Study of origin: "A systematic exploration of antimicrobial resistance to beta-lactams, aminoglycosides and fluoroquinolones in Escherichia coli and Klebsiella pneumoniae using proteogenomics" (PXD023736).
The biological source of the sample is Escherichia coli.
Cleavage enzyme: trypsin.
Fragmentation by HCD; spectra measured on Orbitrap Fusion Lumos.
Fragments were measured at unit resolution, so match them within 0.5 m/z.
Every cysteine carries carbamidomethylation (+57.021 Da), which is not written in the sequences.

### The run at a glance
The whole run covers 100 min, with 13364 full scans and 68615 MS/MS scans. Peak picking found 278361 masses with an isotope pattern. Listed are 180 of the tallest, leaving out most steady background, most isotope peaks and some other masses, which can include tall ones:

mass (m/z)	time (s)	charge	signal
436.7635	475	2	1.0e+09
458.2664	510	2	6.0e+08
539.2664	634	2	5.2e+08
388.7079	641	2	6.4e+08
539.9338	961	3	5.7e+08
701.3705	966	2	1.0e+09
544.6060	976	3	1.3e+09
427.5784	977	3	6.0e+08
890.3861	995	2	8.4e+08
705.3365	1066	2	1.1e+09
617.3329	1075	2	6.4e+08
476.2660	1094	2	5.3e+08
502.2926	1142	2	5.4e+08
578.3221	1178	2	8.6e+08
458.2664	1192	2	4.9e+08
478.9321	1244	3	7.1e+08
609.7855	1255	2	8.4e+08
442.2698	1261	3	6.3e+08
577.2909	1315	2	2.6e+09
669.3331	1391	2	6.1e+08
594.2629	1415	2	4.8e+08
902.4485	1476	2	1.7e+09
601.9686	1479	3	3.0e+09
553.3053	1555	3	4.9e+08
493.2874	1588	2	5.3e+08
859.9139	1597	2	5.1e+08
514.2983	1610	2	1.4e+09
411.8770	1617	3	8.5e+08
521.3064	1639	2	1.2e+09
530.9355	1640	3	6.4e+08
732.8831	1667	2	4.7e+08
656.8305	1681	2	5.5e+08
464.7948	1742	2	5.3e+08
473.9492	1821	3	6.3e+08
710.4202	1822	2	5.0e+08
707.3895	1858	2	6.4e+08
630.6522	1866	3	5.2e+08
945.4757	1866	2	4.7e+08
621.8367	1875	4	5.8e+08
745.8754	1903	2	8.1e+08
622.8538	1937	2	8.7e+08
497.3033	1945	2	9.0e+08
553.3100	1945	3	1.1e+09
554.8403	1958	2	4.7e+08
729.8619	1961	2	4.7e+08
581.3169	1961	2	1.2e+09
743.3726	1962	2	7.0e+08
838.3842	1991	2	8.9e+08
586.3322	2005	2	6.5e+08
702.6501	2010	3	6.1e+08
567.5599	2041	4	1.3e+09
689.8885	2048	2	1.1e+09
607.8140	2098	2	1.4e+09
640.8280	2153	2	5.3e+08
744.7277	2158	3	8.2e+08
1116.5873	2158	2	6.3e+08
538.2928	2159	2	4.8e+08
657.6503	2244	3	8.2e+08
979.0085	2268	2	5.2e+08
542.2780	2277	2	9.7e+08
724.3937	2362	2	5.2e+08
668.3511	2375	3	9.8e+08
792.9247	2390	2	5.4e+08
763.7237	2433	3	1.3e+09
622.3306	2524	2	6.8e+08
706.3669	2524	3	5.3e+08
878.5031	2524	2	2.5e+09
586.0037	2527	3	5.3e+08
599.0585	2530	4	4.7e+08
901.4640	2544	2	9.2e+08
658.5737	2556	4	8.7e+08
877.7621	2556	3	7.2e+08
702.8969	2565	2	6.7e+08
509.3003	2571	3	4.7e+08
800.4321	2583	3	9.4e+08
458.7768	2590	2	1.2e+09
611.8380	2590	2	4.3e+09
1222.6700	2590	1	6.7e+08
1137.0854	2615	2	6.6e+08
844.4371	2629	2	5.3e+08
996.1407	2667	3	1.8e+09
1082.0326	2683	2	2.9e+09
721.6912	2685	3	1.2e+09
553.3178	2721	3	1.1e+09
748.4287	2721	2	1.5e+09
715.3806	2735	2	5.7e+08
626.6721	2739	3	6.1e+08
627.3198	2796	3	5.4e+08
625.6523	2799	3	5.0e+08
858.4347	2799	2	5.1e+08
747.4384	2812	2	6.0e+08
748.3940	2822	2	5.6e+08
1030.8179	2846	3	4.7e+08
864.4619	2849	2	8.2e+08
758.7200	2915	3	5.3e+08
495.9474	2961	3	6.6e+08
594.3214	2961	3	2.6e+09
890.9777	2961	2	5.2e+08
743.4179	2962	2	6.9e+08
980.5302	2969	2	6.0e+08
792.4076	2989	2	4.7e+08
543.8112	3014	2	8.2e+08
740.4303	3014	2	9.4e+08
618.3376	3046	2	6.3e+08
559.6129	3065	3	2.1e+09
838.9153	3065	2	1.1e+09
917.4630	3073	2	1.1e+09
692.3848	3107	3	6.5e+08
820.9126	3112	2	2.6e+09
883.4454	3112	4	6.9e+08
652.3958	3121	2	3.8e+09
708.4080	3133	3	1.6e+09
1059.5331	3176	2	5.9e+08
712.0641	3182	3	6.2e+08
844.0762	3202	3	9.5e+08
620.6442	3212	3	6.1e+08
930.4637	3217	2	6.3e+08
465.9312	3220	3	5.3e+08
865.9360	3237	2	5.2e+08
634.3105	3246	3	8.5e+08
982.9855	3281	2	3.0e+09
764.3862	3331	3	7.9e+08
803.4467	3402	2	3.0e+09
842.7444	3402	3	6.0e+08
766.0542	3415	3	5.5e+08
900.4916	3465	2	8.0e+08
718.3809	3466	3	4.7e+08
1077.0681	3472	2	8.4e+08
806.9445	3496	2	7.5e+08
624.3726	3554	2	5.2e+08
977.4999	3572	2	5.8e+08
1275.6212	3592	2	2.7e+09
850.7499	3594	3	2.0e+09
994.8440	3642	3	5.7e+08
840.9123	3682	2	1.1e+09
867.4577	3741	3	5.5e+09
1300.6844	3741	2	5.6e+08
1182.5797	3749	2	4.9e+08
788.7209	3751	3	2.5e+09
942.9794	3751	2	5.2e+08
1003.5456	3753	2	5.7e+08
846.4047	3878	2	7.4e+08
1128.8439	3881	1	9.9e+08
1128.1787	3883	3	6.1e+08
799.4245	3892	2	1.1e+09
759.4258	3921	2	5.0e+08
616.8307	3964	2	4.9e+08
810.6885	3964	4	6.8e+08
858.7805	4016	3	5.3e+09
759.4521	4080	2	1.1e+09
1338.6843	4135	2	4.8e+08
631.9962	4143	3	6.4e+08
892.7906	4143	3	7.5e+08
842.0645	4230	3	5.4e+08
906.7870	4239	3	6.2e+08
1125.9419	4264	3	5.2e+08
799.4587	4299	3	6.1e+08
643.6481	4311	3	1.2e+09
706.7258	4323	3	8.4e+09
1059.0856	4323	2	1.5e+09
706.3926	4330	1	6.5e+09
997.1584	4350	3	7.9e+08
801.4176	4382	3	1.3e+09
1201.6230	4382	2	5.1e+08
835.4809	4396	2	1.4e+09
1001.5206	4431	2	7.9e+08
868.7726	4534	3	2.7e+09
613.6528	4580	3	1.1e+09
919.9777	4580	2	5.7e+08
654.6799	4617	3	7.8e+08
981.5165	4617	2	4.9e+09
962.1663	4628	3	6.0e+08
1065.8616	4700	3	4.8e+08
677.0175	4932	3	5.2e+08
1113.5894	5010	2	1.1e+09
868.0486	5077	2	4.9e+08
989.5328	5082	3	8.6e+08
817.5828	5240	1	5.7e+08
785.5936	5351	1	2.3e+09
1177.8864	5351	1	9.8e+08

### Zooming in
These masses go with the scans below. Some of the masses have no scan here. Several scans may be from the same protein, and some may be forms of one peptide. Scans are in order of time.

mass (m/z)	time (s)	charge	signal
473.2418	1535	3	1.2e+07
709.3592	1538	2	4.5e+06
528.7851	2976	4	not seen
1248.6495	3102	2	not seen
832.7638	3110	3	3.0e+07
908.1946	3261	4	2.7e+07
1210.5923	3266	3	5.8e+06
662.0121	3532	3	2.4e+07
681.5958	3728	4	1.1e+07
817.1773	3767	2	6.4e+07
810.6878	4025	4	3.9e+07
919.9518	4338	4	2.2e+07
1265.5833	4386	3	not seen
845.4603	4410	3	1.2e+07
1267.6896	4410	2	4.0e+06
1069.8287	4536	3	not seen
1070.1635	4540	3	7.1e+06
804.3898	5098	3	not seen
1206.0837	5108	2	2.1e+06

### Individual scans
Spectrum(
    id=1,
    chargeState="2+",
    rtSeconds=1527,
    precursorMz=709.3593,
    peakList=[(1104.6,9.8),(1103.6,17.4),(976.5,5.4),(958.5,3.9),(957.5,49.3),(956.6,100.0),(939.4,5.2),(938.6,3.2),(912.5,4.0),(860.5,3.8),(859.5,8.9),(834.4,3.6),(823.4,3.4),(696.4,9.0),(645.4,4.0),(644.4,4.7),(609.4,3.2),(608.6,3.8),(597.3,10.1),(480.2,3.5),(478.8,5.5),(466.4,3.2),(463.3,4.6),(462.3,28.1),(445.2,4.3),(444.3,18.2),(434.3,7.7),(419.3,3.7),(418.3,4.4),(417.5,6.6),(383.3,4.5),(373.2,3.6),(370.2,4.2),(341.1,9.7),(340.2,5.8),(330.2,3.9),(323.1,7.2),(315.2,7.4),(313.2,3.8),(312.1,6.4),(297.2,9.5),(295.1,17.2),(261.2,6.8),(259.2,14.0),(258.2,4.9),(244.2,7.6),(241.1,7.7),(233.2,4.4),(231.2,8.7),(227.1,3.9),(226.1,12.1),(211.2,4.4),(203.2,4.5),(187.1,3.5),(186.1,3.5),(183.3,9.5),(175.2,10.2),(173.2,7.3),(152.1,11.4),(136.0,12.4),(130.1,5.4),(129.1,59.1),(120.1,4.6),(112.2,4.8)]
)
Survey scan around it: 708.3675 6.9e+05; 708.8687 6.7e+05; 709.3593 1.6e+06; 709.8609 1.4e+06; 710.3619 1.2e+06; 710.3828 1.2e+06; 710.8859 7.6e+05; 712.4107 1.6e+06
Possible peptides:
#1 ADKFPYVGTTYR (99%)
Assignments: imm F (120.1); imm Y (136.0); y1 (175.2); b2 (187.1); b3-H2O (297.2); b3 (315.2); a4 (434.3); b4-H2O (444.3); b4 (462.3); b4 isotope (463.3); y8++ (478.8); y5 (597.3); y6 (696.4); y7 (859.5); y8-H2O (938.6); y8-NH3 (939.4); y8 (956.6); y8 isotope (957.5); y9 (1103.6); y9 isotope (1104.6)

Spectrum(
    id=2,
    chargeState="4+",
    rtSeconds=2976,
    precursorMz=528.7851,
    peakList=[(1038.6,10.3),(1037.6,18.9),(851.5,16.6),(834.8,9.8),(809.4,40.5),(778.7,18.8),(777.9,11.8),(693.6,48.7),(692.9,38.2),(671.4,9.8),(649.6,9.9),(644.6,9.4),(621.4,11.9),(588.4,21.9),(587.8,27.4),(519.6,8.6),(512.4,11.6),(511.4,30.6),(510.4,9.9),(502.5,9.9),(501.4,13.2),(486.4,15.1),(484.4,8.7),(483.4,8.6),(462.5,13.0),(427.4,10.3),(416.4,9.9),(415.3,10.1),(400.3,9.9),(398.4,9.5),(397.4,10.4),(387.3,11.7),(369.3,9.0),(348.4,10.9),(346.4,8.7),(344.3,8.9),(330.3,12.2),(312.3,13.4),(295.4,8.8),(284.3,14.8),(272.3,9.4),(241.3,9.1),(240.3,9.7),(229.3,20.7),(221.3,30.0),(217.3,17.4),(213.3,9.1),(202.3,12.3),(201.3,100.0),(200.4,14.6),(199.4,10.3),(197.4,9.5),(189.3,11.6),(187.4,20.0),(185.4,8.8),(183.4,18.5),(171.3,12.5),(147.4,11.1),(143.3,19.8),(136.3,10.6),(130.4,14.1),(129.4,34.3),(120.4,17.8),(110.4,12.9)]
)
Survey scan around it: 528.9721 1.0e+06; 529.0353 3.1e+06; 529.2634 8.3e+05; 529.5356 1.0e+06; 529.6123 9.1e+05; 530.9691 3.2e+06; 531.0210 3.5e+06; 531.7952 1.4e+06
Possible peptides:
#1 DIDTIGIPIHWGYEGVAKK (99%)
Assignments: a2 (201.3); b2 (229.3); b3 (344.3); y3 (346.4); y12+++ (462.5); y5-H2O (484.4); y9++ (519.6); y10++ (587.8); y11++ (644.6); y12++ (692.9); y14++ (777.9); y15++ or b15++ (834.8); y8 (851.5); y9 (1037.6); y9 isotope (1038.6)

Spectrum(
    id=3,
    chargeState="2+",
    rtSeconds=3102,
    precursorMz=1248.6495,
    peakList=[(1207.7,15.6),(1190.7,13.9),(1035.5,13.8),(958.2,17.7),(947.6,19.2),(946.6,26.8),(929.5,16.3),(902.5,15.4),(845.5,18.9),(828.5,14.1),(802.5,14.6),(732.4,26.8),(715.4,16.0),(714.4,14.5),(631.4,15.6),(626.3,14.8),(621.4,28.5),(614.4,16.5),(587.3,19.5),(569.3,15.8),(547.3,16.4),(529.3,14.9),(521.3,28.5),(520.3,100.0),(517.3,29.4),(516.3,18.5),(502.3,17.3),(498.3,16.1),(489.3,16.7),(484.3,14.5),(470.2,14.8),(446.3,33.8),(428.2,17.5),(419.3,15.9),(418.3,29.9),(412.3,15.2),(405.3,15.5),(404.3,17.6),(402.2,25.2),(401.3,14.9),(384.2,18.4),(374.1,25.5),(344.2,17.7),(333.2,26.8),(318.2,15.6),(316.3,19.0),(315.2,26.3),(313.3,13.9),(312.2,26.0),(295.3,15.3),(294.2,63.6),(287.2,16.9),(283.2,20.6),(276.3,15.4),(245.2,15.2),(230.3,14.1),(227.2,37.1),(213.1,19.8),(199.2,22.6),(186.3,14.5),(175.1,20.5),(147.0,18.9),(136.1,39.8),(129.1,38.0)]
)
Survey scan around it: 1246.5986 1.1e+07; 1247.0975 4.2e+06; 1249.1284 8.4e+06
Possible peptides:
#1 KGFIANTLTPFVGDANTQTPEFK (90%)
Assignments: y1-H2O (129.1); y1 (147.0); b2 (186.3); y2-H2O (276.3); y2 (294.2); b3-H2O (315.2); b3 (333.2); a4 (418.3); b4-H2O (428.2); b4 (446.3); a5 (489.3); y4-H2O (502.3); b5 (517.3); y4 (520.3); y4 isotope (521.3); b6-NH3 (614.4); y5 (621.4); b6 (631.4); b7-H2O (714.4); b7-NH3 (715.4); b7 (732.4); b8-NH3 (828.5); b8 (845.5); b9-NH3 (929.5); b9 (946.6); b9 isotope (947.6); y9 (1035.5); b11 (1190.7); y11 (1207.7)

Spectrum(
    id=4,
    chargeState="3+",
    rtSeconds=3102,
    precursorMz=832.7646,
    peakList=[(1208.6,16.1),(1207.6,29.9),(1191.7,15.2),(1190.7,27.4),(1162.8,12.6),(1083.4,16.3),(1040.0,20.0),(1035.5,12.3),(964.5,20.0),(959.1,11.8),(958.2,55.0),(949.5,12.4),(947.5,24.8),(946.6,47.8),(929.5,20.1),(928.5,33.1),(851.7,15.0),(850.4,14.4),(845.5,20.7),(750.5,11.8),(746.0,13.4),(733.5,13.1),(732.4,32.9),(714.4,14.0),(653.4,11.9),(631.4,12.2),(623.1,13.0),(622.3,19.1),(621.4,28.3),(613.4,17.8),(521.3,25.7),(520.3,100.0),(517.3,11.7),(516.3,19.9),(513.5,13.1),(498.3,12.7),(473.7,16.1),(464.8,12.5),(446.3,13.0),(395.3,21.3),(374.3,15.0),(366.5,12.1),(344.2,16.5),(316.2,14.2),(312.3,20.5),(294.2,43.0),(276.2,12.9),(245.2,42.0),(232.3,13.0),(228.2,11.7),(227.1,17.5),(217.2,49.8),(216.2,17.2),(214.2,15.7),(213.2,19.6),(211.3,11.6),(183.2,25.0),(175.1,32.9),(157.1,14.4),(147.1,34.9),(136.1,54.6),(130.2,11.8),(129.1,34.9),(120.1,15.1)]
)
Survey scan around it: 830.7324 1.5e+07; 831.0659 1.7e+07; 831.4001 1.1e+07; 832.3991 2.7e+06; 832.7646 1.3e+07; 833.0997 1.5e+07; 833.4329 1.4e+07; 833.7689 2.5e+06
The same neutral mass as scan 3, in a different charge state and at about the same time. The peaks in common include that scan's b9, b11, y1, y2, y4, y5, y9 and y11.
Possible peptides:
#1 KGFIANTLTPFVGDANTQTPEFK (99%)
Assignments: imm F (120.1); y1-H2O (129.1); y1 (147.1); y2-H2O (276.2); y2 (294.2); b3-NH3 or b6++ (316.2); b4 (446.3); y4 (520.3); y4 isotope (521.3); b6-H2O (613.4); y5 (621.4); b6 (631.4); b7-H2O (714.4); b7 (732.4); b7 isotope (733.5); b8 (845.5); y7 (850.4); b9-H2O (928.5); b9 (946.6); y8 (964.5); y9 (1035.5); b11 (1190.7); b11 isotope (1191.7); y11 (1207.6); y11 isotope (1208.6)

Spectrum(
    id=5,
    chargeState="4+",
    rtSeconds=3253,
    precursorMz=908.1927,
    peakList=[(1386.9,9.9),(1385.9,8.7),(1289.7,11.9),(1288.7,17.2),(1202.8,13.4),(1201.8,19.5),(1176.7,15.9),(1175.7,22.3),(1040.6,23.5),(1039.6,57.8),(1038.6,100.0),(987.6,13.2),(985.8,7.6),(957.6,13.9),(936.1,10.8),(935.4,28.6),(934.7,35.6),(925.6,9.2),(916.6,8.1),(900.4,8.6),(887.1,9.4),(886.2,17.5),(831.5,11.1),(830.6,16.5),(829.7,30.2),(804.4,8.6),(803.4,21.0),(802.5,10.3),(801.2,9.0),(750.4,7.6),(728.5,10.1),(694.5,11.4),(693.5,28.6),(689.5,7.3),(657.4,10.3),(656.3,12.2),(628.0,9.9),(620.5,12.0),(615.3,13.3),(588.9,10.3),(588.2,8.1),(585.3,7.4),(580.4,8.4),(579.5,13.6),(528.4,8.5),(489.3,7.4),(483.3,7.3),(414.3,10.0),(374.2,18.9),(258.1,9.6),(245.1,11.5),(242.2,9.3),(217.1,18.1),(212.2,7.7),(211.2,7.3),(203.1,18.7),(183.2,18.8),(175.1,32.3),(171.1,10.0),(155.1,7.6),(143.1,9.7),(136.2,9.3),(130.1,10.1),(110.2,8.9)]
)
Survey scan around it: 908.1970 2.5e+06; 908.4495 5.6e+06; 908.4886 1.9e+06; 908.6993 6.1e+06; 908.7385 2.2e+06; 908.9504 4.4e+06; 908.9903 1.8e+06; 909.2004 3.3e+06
Possible peptides:
#1 MAEGPFPEHYEPFETPLGTNPLHPNVISNPAAR (99%)
Assignments: imm H (110.2); imm Y (136.2); y1 (175.1); b2 (203.1); y4 (414.3); y5 (528.4); y6 or b6-H2O (615.3); b12++ or y13++ (693.5); y7 (728.5); y14++ (750.4); y15++ (801.2); y16++ (829.7); y17++ (886.2); y18-H2O++ (925.6); y18++ (934.7); b25+++ (935.4); y10 (1038.6); y10 isotope (1039.6); y11 (1175.7); y11 isotope (1176.7); y12 (1288.7); y12 isotope (1289.7); y13 (1385.9)

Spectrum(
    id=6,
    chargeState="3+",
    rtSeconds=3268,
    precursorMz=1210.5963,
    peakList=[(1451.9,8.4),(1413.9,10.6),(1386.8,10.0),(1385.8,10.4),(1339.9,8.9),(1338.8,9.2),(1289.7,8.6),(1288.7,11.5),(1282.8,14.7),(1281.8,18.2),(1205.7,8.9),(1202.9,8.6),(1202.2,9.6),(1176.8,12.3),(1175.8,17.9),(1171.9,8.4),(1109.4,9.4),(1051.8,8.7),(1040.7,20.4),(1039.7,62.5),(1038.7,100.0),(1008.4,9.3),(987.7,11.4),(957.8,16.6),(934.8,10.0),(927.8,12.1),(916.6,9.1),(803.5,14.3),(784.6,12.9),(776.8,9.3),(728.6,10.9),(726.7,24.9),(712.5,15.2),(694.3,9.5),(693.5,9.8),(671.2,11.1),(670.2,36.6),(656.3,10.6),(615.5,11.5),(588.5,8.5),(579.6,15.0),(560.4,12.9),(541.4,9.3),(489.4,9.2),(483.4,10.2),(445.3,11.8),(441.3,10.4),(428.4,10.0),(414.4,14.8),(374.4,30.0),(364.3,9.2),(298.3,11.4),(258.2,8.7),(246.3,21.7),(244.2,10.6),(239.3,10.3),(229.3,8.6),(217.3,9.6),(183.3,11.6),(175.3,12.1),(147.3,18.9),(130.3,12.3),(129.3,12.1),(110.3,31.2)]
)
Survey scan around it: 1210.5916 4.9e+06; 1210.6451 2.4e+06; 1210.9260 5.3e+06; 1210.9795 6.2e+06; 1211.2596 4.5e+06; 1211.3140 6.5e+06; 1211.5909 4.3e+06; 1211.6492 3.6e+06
The same neutral mass as scan 5, in a different charge state and at about the same time. The peaks in common include scan 5's y1, y4, y7, y10, y11 and y18++.
Possible peptides:
#1 MAEGPFPEHYEPFETPLGTNPLHPNVISNPAAR (90%)
Assignments: imm H (110.3); y1 (175.3); y2-NH3 (229.3); y2 (246.3); y4 (414.4); y11++ (588.5); y6 (615.5); b12++ or y13++ (693.5); b7-H2O (712.5); y7 (728.6); y18++ (934.8); y10 (1038.7); y10 isotope (1039.7); y22++ or b21++ (1171.9); y11 (1175.8); y11 isotope (1176.8); b11 (1288.7); b11 isotope (1289.7); y13 or b12 (1385.8); b26++ (1451.9)

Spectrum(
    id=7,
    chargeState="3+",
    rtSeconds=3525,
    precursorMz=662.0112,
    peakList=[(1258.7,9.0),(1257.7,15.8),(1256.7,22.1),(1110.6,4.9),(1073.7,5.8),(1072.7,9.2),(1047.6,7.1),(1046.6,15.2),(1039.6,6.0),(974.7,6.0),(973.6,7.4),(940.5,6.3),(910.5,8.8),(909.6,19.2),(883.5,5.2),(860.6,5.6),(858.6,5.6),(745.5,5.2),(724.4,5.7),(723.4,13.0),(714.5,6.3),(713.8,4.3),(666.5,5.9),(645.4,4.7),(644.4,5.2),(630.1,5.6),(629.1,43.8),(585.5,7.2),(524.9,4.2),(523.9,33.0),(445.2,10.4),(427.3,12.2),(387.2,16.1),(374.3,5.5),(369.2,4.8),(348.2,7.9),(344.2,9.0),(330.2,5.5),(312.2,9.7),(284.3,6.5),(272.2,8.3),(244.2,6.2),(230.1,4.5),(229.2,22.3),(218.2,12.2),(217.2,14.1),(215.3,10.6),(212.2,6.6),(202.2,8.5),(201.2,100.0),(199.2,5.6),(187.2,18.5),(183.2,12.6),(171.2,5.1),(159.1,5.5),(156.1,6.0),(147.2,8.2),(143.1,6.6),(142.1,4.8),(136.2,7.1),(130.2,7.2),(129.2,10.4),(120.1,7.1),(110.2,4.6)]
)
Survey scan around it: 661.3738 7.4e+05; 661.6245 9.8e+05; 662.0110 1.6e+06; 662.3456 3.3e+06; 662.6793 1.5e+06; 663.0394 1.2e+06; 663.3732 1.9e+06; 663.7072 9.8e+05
Compared with scan 2, the neutral mass is about 128.10 Da lighter. The peaks in common include scan 2's b2 and b3. Shifted by that mass, divided by the ion's charge: that scan's y3 to 218.2 (y2 here), y8 to 723.4 (y7 here), y9 to 909.6 (y8 here), y10++ to 523.9 (y9++ here), y12++ to 629.1 (y11++ here).
Possible peptides:
#1 DIDTIGIPIHWGYEGVAK (99%)
Assignments: y1-H2O (129.2); imm Y (136.2); y1 (147.2); imm W (159.1); a2 (201.2); y2 (218.2); b2 (229.2); b3 (344.2); y4 (374.3); b4-H2O (427.3); b4 (445.2); y9++ (523.9); y11++ (629.1); y6 (666.5); y7 (723.4); y7 isotope (724.4); y8 (909.6); y8 isotope (910.5); y9 (1046.6); y9 isotope (1047.6); y11 (1256.7); y11 isotope (1257.7)

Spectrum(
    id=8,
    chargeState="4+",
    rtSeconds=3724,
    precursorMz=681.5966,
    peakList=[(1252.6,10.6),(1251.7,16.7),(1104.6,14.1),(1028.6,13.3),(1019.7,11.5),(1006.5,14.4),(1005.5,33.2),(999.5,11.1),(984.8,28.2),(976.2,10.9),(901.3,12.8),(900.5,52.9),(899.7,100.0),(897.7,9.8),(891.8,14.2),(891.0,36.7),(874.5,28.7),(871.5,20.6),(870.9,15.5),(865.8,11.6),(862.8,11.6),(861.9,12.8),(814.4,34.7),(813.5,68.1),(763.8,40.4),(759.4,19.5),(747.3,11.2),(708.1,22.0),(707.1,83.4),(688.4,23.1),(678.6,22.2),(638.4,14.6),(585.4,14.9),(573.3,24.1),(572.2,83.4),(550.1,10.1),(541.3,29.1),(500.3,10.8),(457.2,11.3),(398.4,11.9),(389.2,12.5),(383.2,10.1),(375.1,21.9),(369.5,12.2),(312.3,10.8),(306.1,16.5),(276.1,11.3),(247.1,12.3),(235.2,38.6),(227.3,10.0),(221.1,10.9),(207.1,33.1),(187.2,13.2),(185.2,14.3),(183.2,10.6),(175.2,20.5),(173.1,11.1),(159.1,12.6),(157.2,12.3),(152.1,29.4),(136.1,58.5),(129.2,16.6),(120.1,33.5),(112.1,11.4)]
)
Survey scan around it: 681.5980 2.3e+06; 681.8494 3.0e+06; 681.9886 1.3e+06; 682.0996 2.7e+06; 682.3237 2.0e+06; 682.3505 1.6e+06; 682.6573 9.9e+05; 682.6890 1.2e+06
Possible peptides:
#1 RDNADPSGLGNTLGWAWAWPLNRR (99%)
Assignments: a1 (129.2); y1-H2O (157.2); imm W (159.1); y1 (175.2); b4 (457.2); y4-NH3 (541.3); y8++ (550.1); b5 (572.2); b5 isotope (573.3); y9++ (585.4); y10++ (678.6); y11++ (707.1); y12++ (763.8); b8 or b16++ (813.5); y14++ (870.9); b17-H2O++ (897.7); y15++ (899.7); y17++ (984.8)

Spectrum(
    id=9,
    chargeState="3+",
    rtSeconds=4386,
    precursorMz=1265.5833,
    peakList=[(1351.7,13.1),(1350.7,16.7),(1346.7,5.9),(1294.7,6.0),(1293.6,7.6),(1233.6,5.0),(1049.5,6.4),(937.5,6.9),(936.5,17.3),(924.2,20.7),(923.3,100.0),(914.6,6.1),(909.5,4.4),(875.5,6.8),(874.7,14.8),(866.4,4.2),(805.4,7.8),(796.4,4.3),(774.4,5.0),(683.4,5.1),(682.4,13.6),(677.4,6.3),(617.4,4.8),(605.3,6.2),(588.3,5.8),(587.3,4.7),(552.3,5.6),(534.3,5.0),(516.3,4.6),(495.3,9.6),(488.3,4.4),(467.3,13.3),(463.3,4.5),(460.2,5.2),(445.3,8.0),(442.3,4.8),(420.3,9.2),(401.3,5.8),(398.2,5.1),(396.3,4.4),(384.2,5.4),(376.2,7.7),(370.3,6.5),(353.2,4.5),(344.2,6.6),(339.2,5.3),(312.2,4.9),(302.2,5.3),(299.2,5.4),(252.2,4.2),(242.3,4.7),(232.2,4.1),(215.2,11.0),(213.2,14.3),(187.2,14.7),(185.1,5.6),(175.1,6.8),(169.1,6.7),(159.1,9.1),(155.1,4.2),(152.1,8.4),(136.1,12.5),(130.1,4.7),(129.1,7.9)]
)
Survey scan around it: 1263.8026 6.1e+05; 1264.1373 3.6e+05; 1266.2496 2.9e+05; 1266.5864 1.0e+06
Possible peptides:
#1 WDGTKWTGWDIPDYSAAPPGSGVGPFIMQQEGMGR (99%)
Assignments: imm Y (136.1); imm W (159.1); y1 (175.1); y2-NH3 (215.2); y2 (232.2); b2 (302.2); y6++ (339.2); y4 (420.3); b4-H2O (442.3); b4 (460.2); b5 (588.3); b10++ (617.4); y6 (677.4); b6 (774.4); y7 (805.4); y17++ (874.7); y18++ (923.3); y8 (936.5); y8 isotope (937.5); y9 (1049.5); b10 (1233.6); y11 (1293.6); y11 isotope (1294.7); b11 (1346.7); y12 (1350.7); y12 isotope (1351.7)

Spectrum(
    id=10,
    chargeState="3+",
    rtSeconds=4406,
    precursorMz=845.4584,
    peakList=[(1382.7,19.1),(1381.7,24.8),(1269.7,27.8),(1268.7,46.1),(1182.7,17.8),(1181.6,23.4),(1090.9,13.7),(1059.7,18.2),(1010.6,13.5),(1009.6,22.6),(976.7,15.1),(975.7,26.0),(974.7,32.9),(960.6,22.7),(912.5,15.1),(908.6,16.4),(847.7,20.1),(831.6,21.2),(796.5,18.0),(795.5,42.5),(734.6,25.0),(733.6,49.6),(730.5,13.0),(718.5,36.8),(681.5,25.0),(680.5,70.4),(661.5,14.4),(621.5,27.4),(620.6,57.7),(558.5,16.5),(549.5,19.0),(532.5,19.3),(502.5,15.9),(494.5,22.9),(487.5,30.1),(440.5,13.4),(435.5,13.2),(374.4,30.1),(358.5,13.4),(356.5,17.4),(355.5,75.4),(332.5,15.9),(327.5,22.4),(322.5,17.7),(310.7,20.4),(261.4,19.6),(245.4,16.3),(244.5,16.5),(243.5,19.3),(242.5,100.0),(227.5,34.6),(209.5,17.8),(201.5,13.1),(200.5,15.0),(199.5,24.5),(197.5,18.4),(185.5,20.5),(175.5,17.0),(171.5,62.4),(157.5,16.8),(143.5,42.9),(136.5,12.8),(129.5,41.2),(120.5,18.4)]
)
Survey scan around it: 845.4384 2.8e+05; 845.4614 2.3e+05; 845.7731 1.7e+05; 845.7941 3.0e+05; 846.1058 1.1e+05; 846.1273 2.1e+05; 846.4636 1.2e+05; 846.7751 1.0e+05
Possible peptides:
#1 HALLNAILQPEQFVEIGESLANK (99%)
Assignments: b6++ (310.7); b4 (435.5); y5 (532.5); b5 (549.5); b6 (620.6); b6 isotope (621.5); y6 (661.5); y7 (718.5); b7 (733.6); b7 isotope (734.6); y8 (831.6); y9 (960.6); b9 (974.7); b9 isotope (975.7); y10 (1059.7)

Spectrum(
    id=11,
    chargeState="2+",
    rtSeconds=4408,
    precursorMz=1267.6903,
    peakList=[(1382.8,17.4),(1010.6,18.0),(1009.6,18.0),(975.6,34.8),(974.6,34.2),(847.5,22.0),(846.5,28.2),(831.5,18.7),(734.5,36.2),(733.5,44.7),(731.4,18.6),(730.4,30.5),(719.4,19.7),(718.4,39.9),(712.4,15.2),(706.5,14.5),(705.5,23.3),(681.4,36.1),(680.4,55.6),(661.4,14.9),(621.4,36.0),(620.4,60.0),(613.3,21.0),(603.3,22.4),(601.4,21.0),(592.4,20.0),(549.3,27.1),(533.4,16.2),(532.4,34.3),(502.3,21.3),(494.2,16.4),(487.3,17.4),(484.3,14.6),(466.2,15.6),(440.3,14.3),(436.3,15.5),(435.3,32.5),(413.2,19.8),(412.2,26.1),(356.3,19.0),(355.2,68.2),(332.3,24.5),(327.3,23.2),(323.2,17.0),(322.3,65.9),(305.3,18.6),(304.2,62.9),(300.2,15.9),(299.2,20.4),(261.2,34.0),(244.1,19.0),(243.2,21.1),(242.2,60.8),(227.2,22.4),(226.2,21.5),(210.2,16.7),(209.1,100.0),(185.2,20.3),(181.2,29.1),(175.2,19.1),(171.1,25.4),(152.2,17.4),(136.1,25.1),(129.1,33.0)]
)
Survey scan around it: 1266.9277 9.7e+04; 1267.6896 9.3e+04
Same neutral mass as scan 10, in a different charge state and at about the same time. Shared peaks include scan 10's b5, b6, b7, b9, y5, y6, y7 and y8.
Possible peptides:
#1 HALLNAILQPEQFVEIGESLANK (99%)
Assignments: y1-H2O (129.1); a2 (181.2); b2 (209.1); y2 (261.2); b3-H2O (304.2); b3 (322.3); y3 (332.3); b4 (435.3); y5 (532.4); y5 isotope (533.4); b5 (549.3); a6 (592.4); b6-NH3 (603.3); b6 (620.4); y6 (661.4); a7 (705.5); y7 (718.4); y7 isotope (719.4); b7 (733.5); y8 (831.5); b8 (846.5); b9 (974.6)

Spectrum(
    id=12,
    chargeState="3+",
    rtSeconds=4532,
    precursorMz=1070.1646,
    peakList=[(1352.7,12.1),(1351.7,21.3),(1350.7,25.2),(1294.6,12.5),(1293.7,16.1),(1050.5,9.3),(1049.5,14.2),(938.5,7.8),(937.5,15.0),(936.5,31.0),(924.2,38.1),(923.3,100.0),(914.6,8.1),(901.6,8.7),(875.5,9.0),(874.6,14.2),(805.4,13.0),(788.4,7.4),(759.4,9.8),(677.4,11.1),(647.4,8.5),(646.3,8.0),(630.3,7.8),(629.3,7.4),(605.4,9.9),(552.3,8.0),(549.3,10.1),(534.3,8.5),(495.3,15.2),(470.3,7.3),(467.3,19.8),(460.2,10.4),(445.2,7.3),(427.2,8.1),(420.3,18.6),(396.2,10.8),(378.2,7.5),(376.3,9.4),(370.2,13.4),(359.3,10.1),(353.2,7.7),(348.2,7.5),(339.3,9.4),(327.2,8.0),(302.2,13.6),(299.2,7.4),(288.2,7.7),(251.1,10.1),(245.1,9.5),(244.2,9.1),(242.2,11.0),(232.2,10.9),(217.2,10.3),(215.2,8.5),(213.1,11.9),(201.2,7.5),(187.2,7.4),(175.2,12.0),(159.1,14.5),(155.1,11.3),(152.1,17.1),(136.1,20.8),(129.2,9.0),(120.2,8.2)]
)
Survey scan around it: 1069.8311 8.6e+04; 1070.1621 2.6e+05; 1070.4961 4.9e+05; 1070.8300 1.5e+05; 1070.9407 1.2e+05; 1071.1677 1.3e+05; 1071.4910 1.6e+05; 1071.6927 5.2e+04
Possible peptides:
#1 WTGWDIPDYSAAPPGSGVGPFIMQQEGMGR selected as M+1 (99%)
Assignments: imm F (120.2); imm Y (136.1); imm W (159.1); y1 (175.2); y2-NH3 (215.2); y2 (232.2); b2 (288.2); b3-H2O (327.2); y6++ (339.3); y4 (420.3); y5 (549.3); b5-NH3 (629.3); b5 (646.3); y11++ (647.4); y6 (677.4); b6 (759.4); y7 (805.4); y17++ (874.6); y18++ (923.3); y8 (936.5); y8 isotope (937.5); y9 (1049.5); y9 isotope (1050.5); y11 (1293.7); y11 isotope (1294.6); y12 (1350.7); y12 isotope (1351.7)

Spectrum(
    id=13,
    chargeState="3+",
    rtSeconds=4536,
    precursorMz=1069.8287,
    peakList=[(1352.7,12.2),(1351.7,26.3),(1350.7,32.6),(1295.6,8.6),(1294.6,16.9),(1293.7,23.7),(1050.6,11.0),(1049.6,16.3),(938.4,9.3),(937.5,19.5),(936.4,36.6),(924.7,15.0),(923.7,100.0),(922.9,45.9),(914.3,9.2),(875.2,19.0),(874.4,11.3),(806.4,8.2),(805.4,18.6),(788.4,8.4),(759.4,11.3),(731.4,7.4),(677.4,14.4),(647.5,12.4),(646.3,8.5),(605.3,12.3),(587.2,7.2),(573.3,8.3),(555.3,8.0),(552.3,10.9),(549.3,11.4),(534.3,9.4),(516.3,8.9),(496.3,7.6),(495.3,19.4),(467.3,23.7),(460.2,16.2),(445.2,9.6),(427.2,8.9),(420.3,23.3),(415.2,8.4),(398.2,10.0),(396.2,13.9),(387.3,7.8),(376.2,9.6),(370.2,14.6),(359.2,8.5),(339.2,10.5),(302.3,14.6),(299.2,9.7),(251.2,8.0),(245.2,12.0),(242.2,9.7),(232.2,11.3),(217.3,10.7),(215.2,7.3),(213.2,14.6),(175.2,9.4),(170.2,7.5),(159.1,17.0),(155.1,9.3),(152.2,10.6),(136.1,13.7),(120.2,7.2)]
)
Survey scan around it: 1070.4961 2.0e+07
Against scan 9, this peptide measures about 587.26 Da lighter. The peaks in common include that scan's y6++, y7, y8, y9, y11, y12, y17++ and y18++. Moved by the same mass: that scan's b10 to 646.3 (b5 here), b11 to 759.4 (b6 here).
Possible peptides:
#1 WTGWDIPDYSAAPPGSGVGPFIMQQEGMGR (90%)
Assignments: imm F (120.2); imm Y (136.1); imm W (159.1); y1 (175.2); y2-NH3 (215.2); y2 (232.2); y6++ (339.2); y4 (420.3); y5 (549.3); b5 (646.3); y11++ (647.5); y6 (677.4); a6 (731.4); b6 (759.4); y7-NH3 or y15-H2O++ (788.4); y7 (805.4); y7 isotope (806.4); y17++ (874.4); y18++ (922.9); y8 (936.4); y8 isotope (937.5); y9 (1049.6); y9 isotope (1050.6); y11 (1293.7); y11 isotope (1294.6); y12 (1350.7); y12 isotope (1351.7)

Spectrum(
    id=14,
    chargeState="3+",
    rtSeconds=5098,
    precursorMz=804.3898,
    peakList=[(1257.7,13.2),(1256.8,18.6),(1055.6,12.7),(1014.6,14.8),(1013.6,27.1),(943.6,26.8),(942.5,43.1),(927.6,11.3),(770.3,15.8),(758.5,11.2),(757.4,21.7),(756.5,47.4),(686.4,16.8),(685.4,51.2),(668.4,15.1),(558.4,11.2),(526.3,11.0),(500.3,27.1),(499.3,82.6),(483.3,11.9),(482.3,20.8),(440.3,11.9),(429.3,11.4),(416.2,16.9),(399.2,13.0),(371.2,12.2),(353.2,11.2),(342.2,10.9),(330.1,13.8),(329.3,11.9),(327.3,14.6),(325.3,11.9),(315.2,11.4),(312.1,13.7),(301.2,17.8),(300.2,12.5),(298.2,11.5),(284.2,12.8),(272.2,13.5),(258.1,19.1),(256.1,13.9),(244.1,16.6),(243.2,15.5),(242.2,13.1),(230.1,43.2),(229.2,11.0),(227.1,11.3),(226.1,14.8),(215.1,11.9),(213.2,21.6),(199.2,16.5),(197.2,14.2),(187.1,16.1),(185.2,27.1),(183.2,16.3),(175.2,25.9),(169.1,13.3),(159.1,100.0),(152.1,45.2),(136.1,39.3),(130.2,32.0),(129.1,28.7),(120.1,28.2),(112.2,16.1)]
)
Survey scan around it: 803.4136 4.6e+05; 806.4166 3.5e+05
Possible peptides:
#1 DNADPSGLGNTLGWAWAWPLNR (99%)
Assignments: imm W (159.1); y1 (175.2); b2 (230.1); y2-NH3 (272.2); b3 (301.2); b4 (416.2); y4-NH3 (482.3); y4 (499.3); y4 isotope (500.3); y5-NH3 (668.4); y5 (685.4); y5 isotope (686.4); y6 (756.5); y6 isotope (757.4); b8 (770.3); y7 (942.5); y7 isotope (943.6); y8 (1013.6); y8 isotope (1014.6); y10 (1256.8); y10 isotope (1257.7)

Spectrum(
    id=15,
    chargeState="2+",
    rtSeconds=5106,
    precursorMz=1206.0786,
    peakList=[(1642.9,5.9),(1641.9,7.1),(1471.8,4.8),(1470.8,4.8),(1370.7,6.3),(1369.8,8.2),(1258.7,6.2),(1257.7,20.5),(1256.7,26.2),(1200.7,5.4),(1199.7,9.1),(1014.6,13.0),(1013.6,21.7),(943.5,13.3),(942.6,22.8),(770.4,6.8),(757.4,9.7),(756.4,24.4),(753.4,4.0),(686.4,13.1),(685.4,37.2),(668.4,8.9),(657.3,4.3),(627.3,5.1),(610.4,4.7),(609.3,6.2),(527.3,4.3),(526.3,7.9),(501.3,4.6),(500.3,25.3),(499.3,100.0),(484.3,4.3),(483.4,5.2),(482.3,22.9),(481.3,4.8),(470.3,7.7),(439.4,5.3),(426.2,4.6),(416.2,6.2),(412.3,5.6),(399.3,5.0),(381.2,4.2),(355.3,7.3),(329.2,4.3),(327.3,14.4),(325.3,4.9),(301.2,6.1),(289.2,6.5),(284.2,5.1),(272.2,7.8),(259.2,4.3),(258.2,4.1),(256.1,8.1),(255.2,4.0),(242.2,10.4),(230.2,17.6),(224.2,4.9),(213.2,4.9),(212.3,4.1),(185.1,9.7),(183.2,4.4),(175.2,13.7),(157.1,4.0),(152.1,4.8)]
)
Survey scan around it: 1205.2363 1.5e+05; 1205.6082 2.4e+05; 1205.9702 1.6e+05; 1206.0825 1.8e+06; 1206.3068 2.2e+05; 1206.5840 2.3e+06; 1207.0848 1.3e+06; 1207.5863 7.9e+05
The same neutral mass as scan 14, at another charge and at about the same time. The peaks in common include scan 14's b8, y1, y4, y5, y6, y7, y8 and y10.
Possible peptides:
#1 DNADPSGLGNTLGWAWAWPLNR (99%)
Assignments: y1-H2O (157.1); y1 (175.2); b2-H2O (212.3); b2-NH3 (213.2); b2 (230.2); y2-NH3 (272.2); b3-NH3 (284.2); y2 (289.2); b3 (301.2); b4-NH3 (399.3); b4 (416.2); y4-H2O (481.3); y4-NH3 (482.3); y4-NH3 isotope (483.4); y4 (499.3); y4 isotope (500.3); b7 (657.3); y5-NH3 (668.4); y5 (685.4); y5 isotope (686.4); b8-NH3 (753.4); y6 (756.4); y6 isotope (757.4); b8 (770.4); y7 (942.6); y7 isotope (943.5); y8 (1013.6); y8 isotope (1014.6); y9 (1199.7); y9 isotope (1200.7); y10 (1256.7); y10 isotope (1257.7); y11 (1369.8); y12 (1470.8); y12 isotope (1471.8); y14 (1641.9); y14 isotope (1642.9)

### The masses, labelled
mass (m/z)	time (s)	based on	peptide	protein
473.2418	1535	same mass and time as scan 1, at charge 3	ADKFPYVGTTYR	fdoG
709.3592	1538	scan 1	ADKFPYVGTTYR	fdoG
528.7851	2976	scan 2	DIDTIGIPIHWGYEGVAKK	fdoG
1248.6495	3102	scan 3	KGFIANTLTPFVGDANTQTPEFK	fdoG
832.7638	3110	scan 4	KGFIANTLTPFVGDANTQTPEFK	fdoG
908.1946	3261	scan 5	MAEGPFPEHYEPFETPLGTNPLHPNVISNPAAR	fdoG
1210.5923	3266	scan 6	MAEGPFPEHYEPFETPLGTNPLHPNVISNPAAR	fdoG
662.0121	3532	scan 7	DIDTIGIPIHWGYEGVAK	fdoG
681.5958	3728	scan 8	RDNADPSGLGNTLGWAWAWPLNRR	fdoG
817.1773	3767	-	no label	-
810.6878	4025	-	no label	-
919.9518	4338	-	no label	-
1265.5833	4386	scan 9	WDGTKWTGWDIPDYSAAPPGSGVGPFIMQQEGMGR	fdoG
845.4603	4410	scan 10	HALLNAILQPEQFVEIGESLANK	fdoG
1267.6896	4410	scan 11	HALLNAILQPEQFVEIGESLANK	fdoG
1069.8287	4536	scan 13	WTGWDIPDYSAAPPGSGVGPFIMQQEGMGR	fdoG
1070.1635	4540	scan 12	WTGWDIPDYSAAPPGSGVGPFIMQQEGMGR selected as M+1	fdoG
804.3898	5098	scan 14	DNADPSGLGNTLGWAWAWPLNR	fdoG
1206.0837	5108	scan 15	DNADPSGLGNTLGWAWAWPLNR	fdoG

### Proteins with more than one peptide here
- Scans 1, 2, 3, 4, 5, 6, 7, 8, 9, 10, 11, 12, 13, 14 and 15: 10 peptides of Formate dehydrogenase-O major subunit (fdoG, P32176). These scans cover residues 754-777, 801-835, 842-874, 886-897, 908-930 and 967-1007 of its 1016 residues.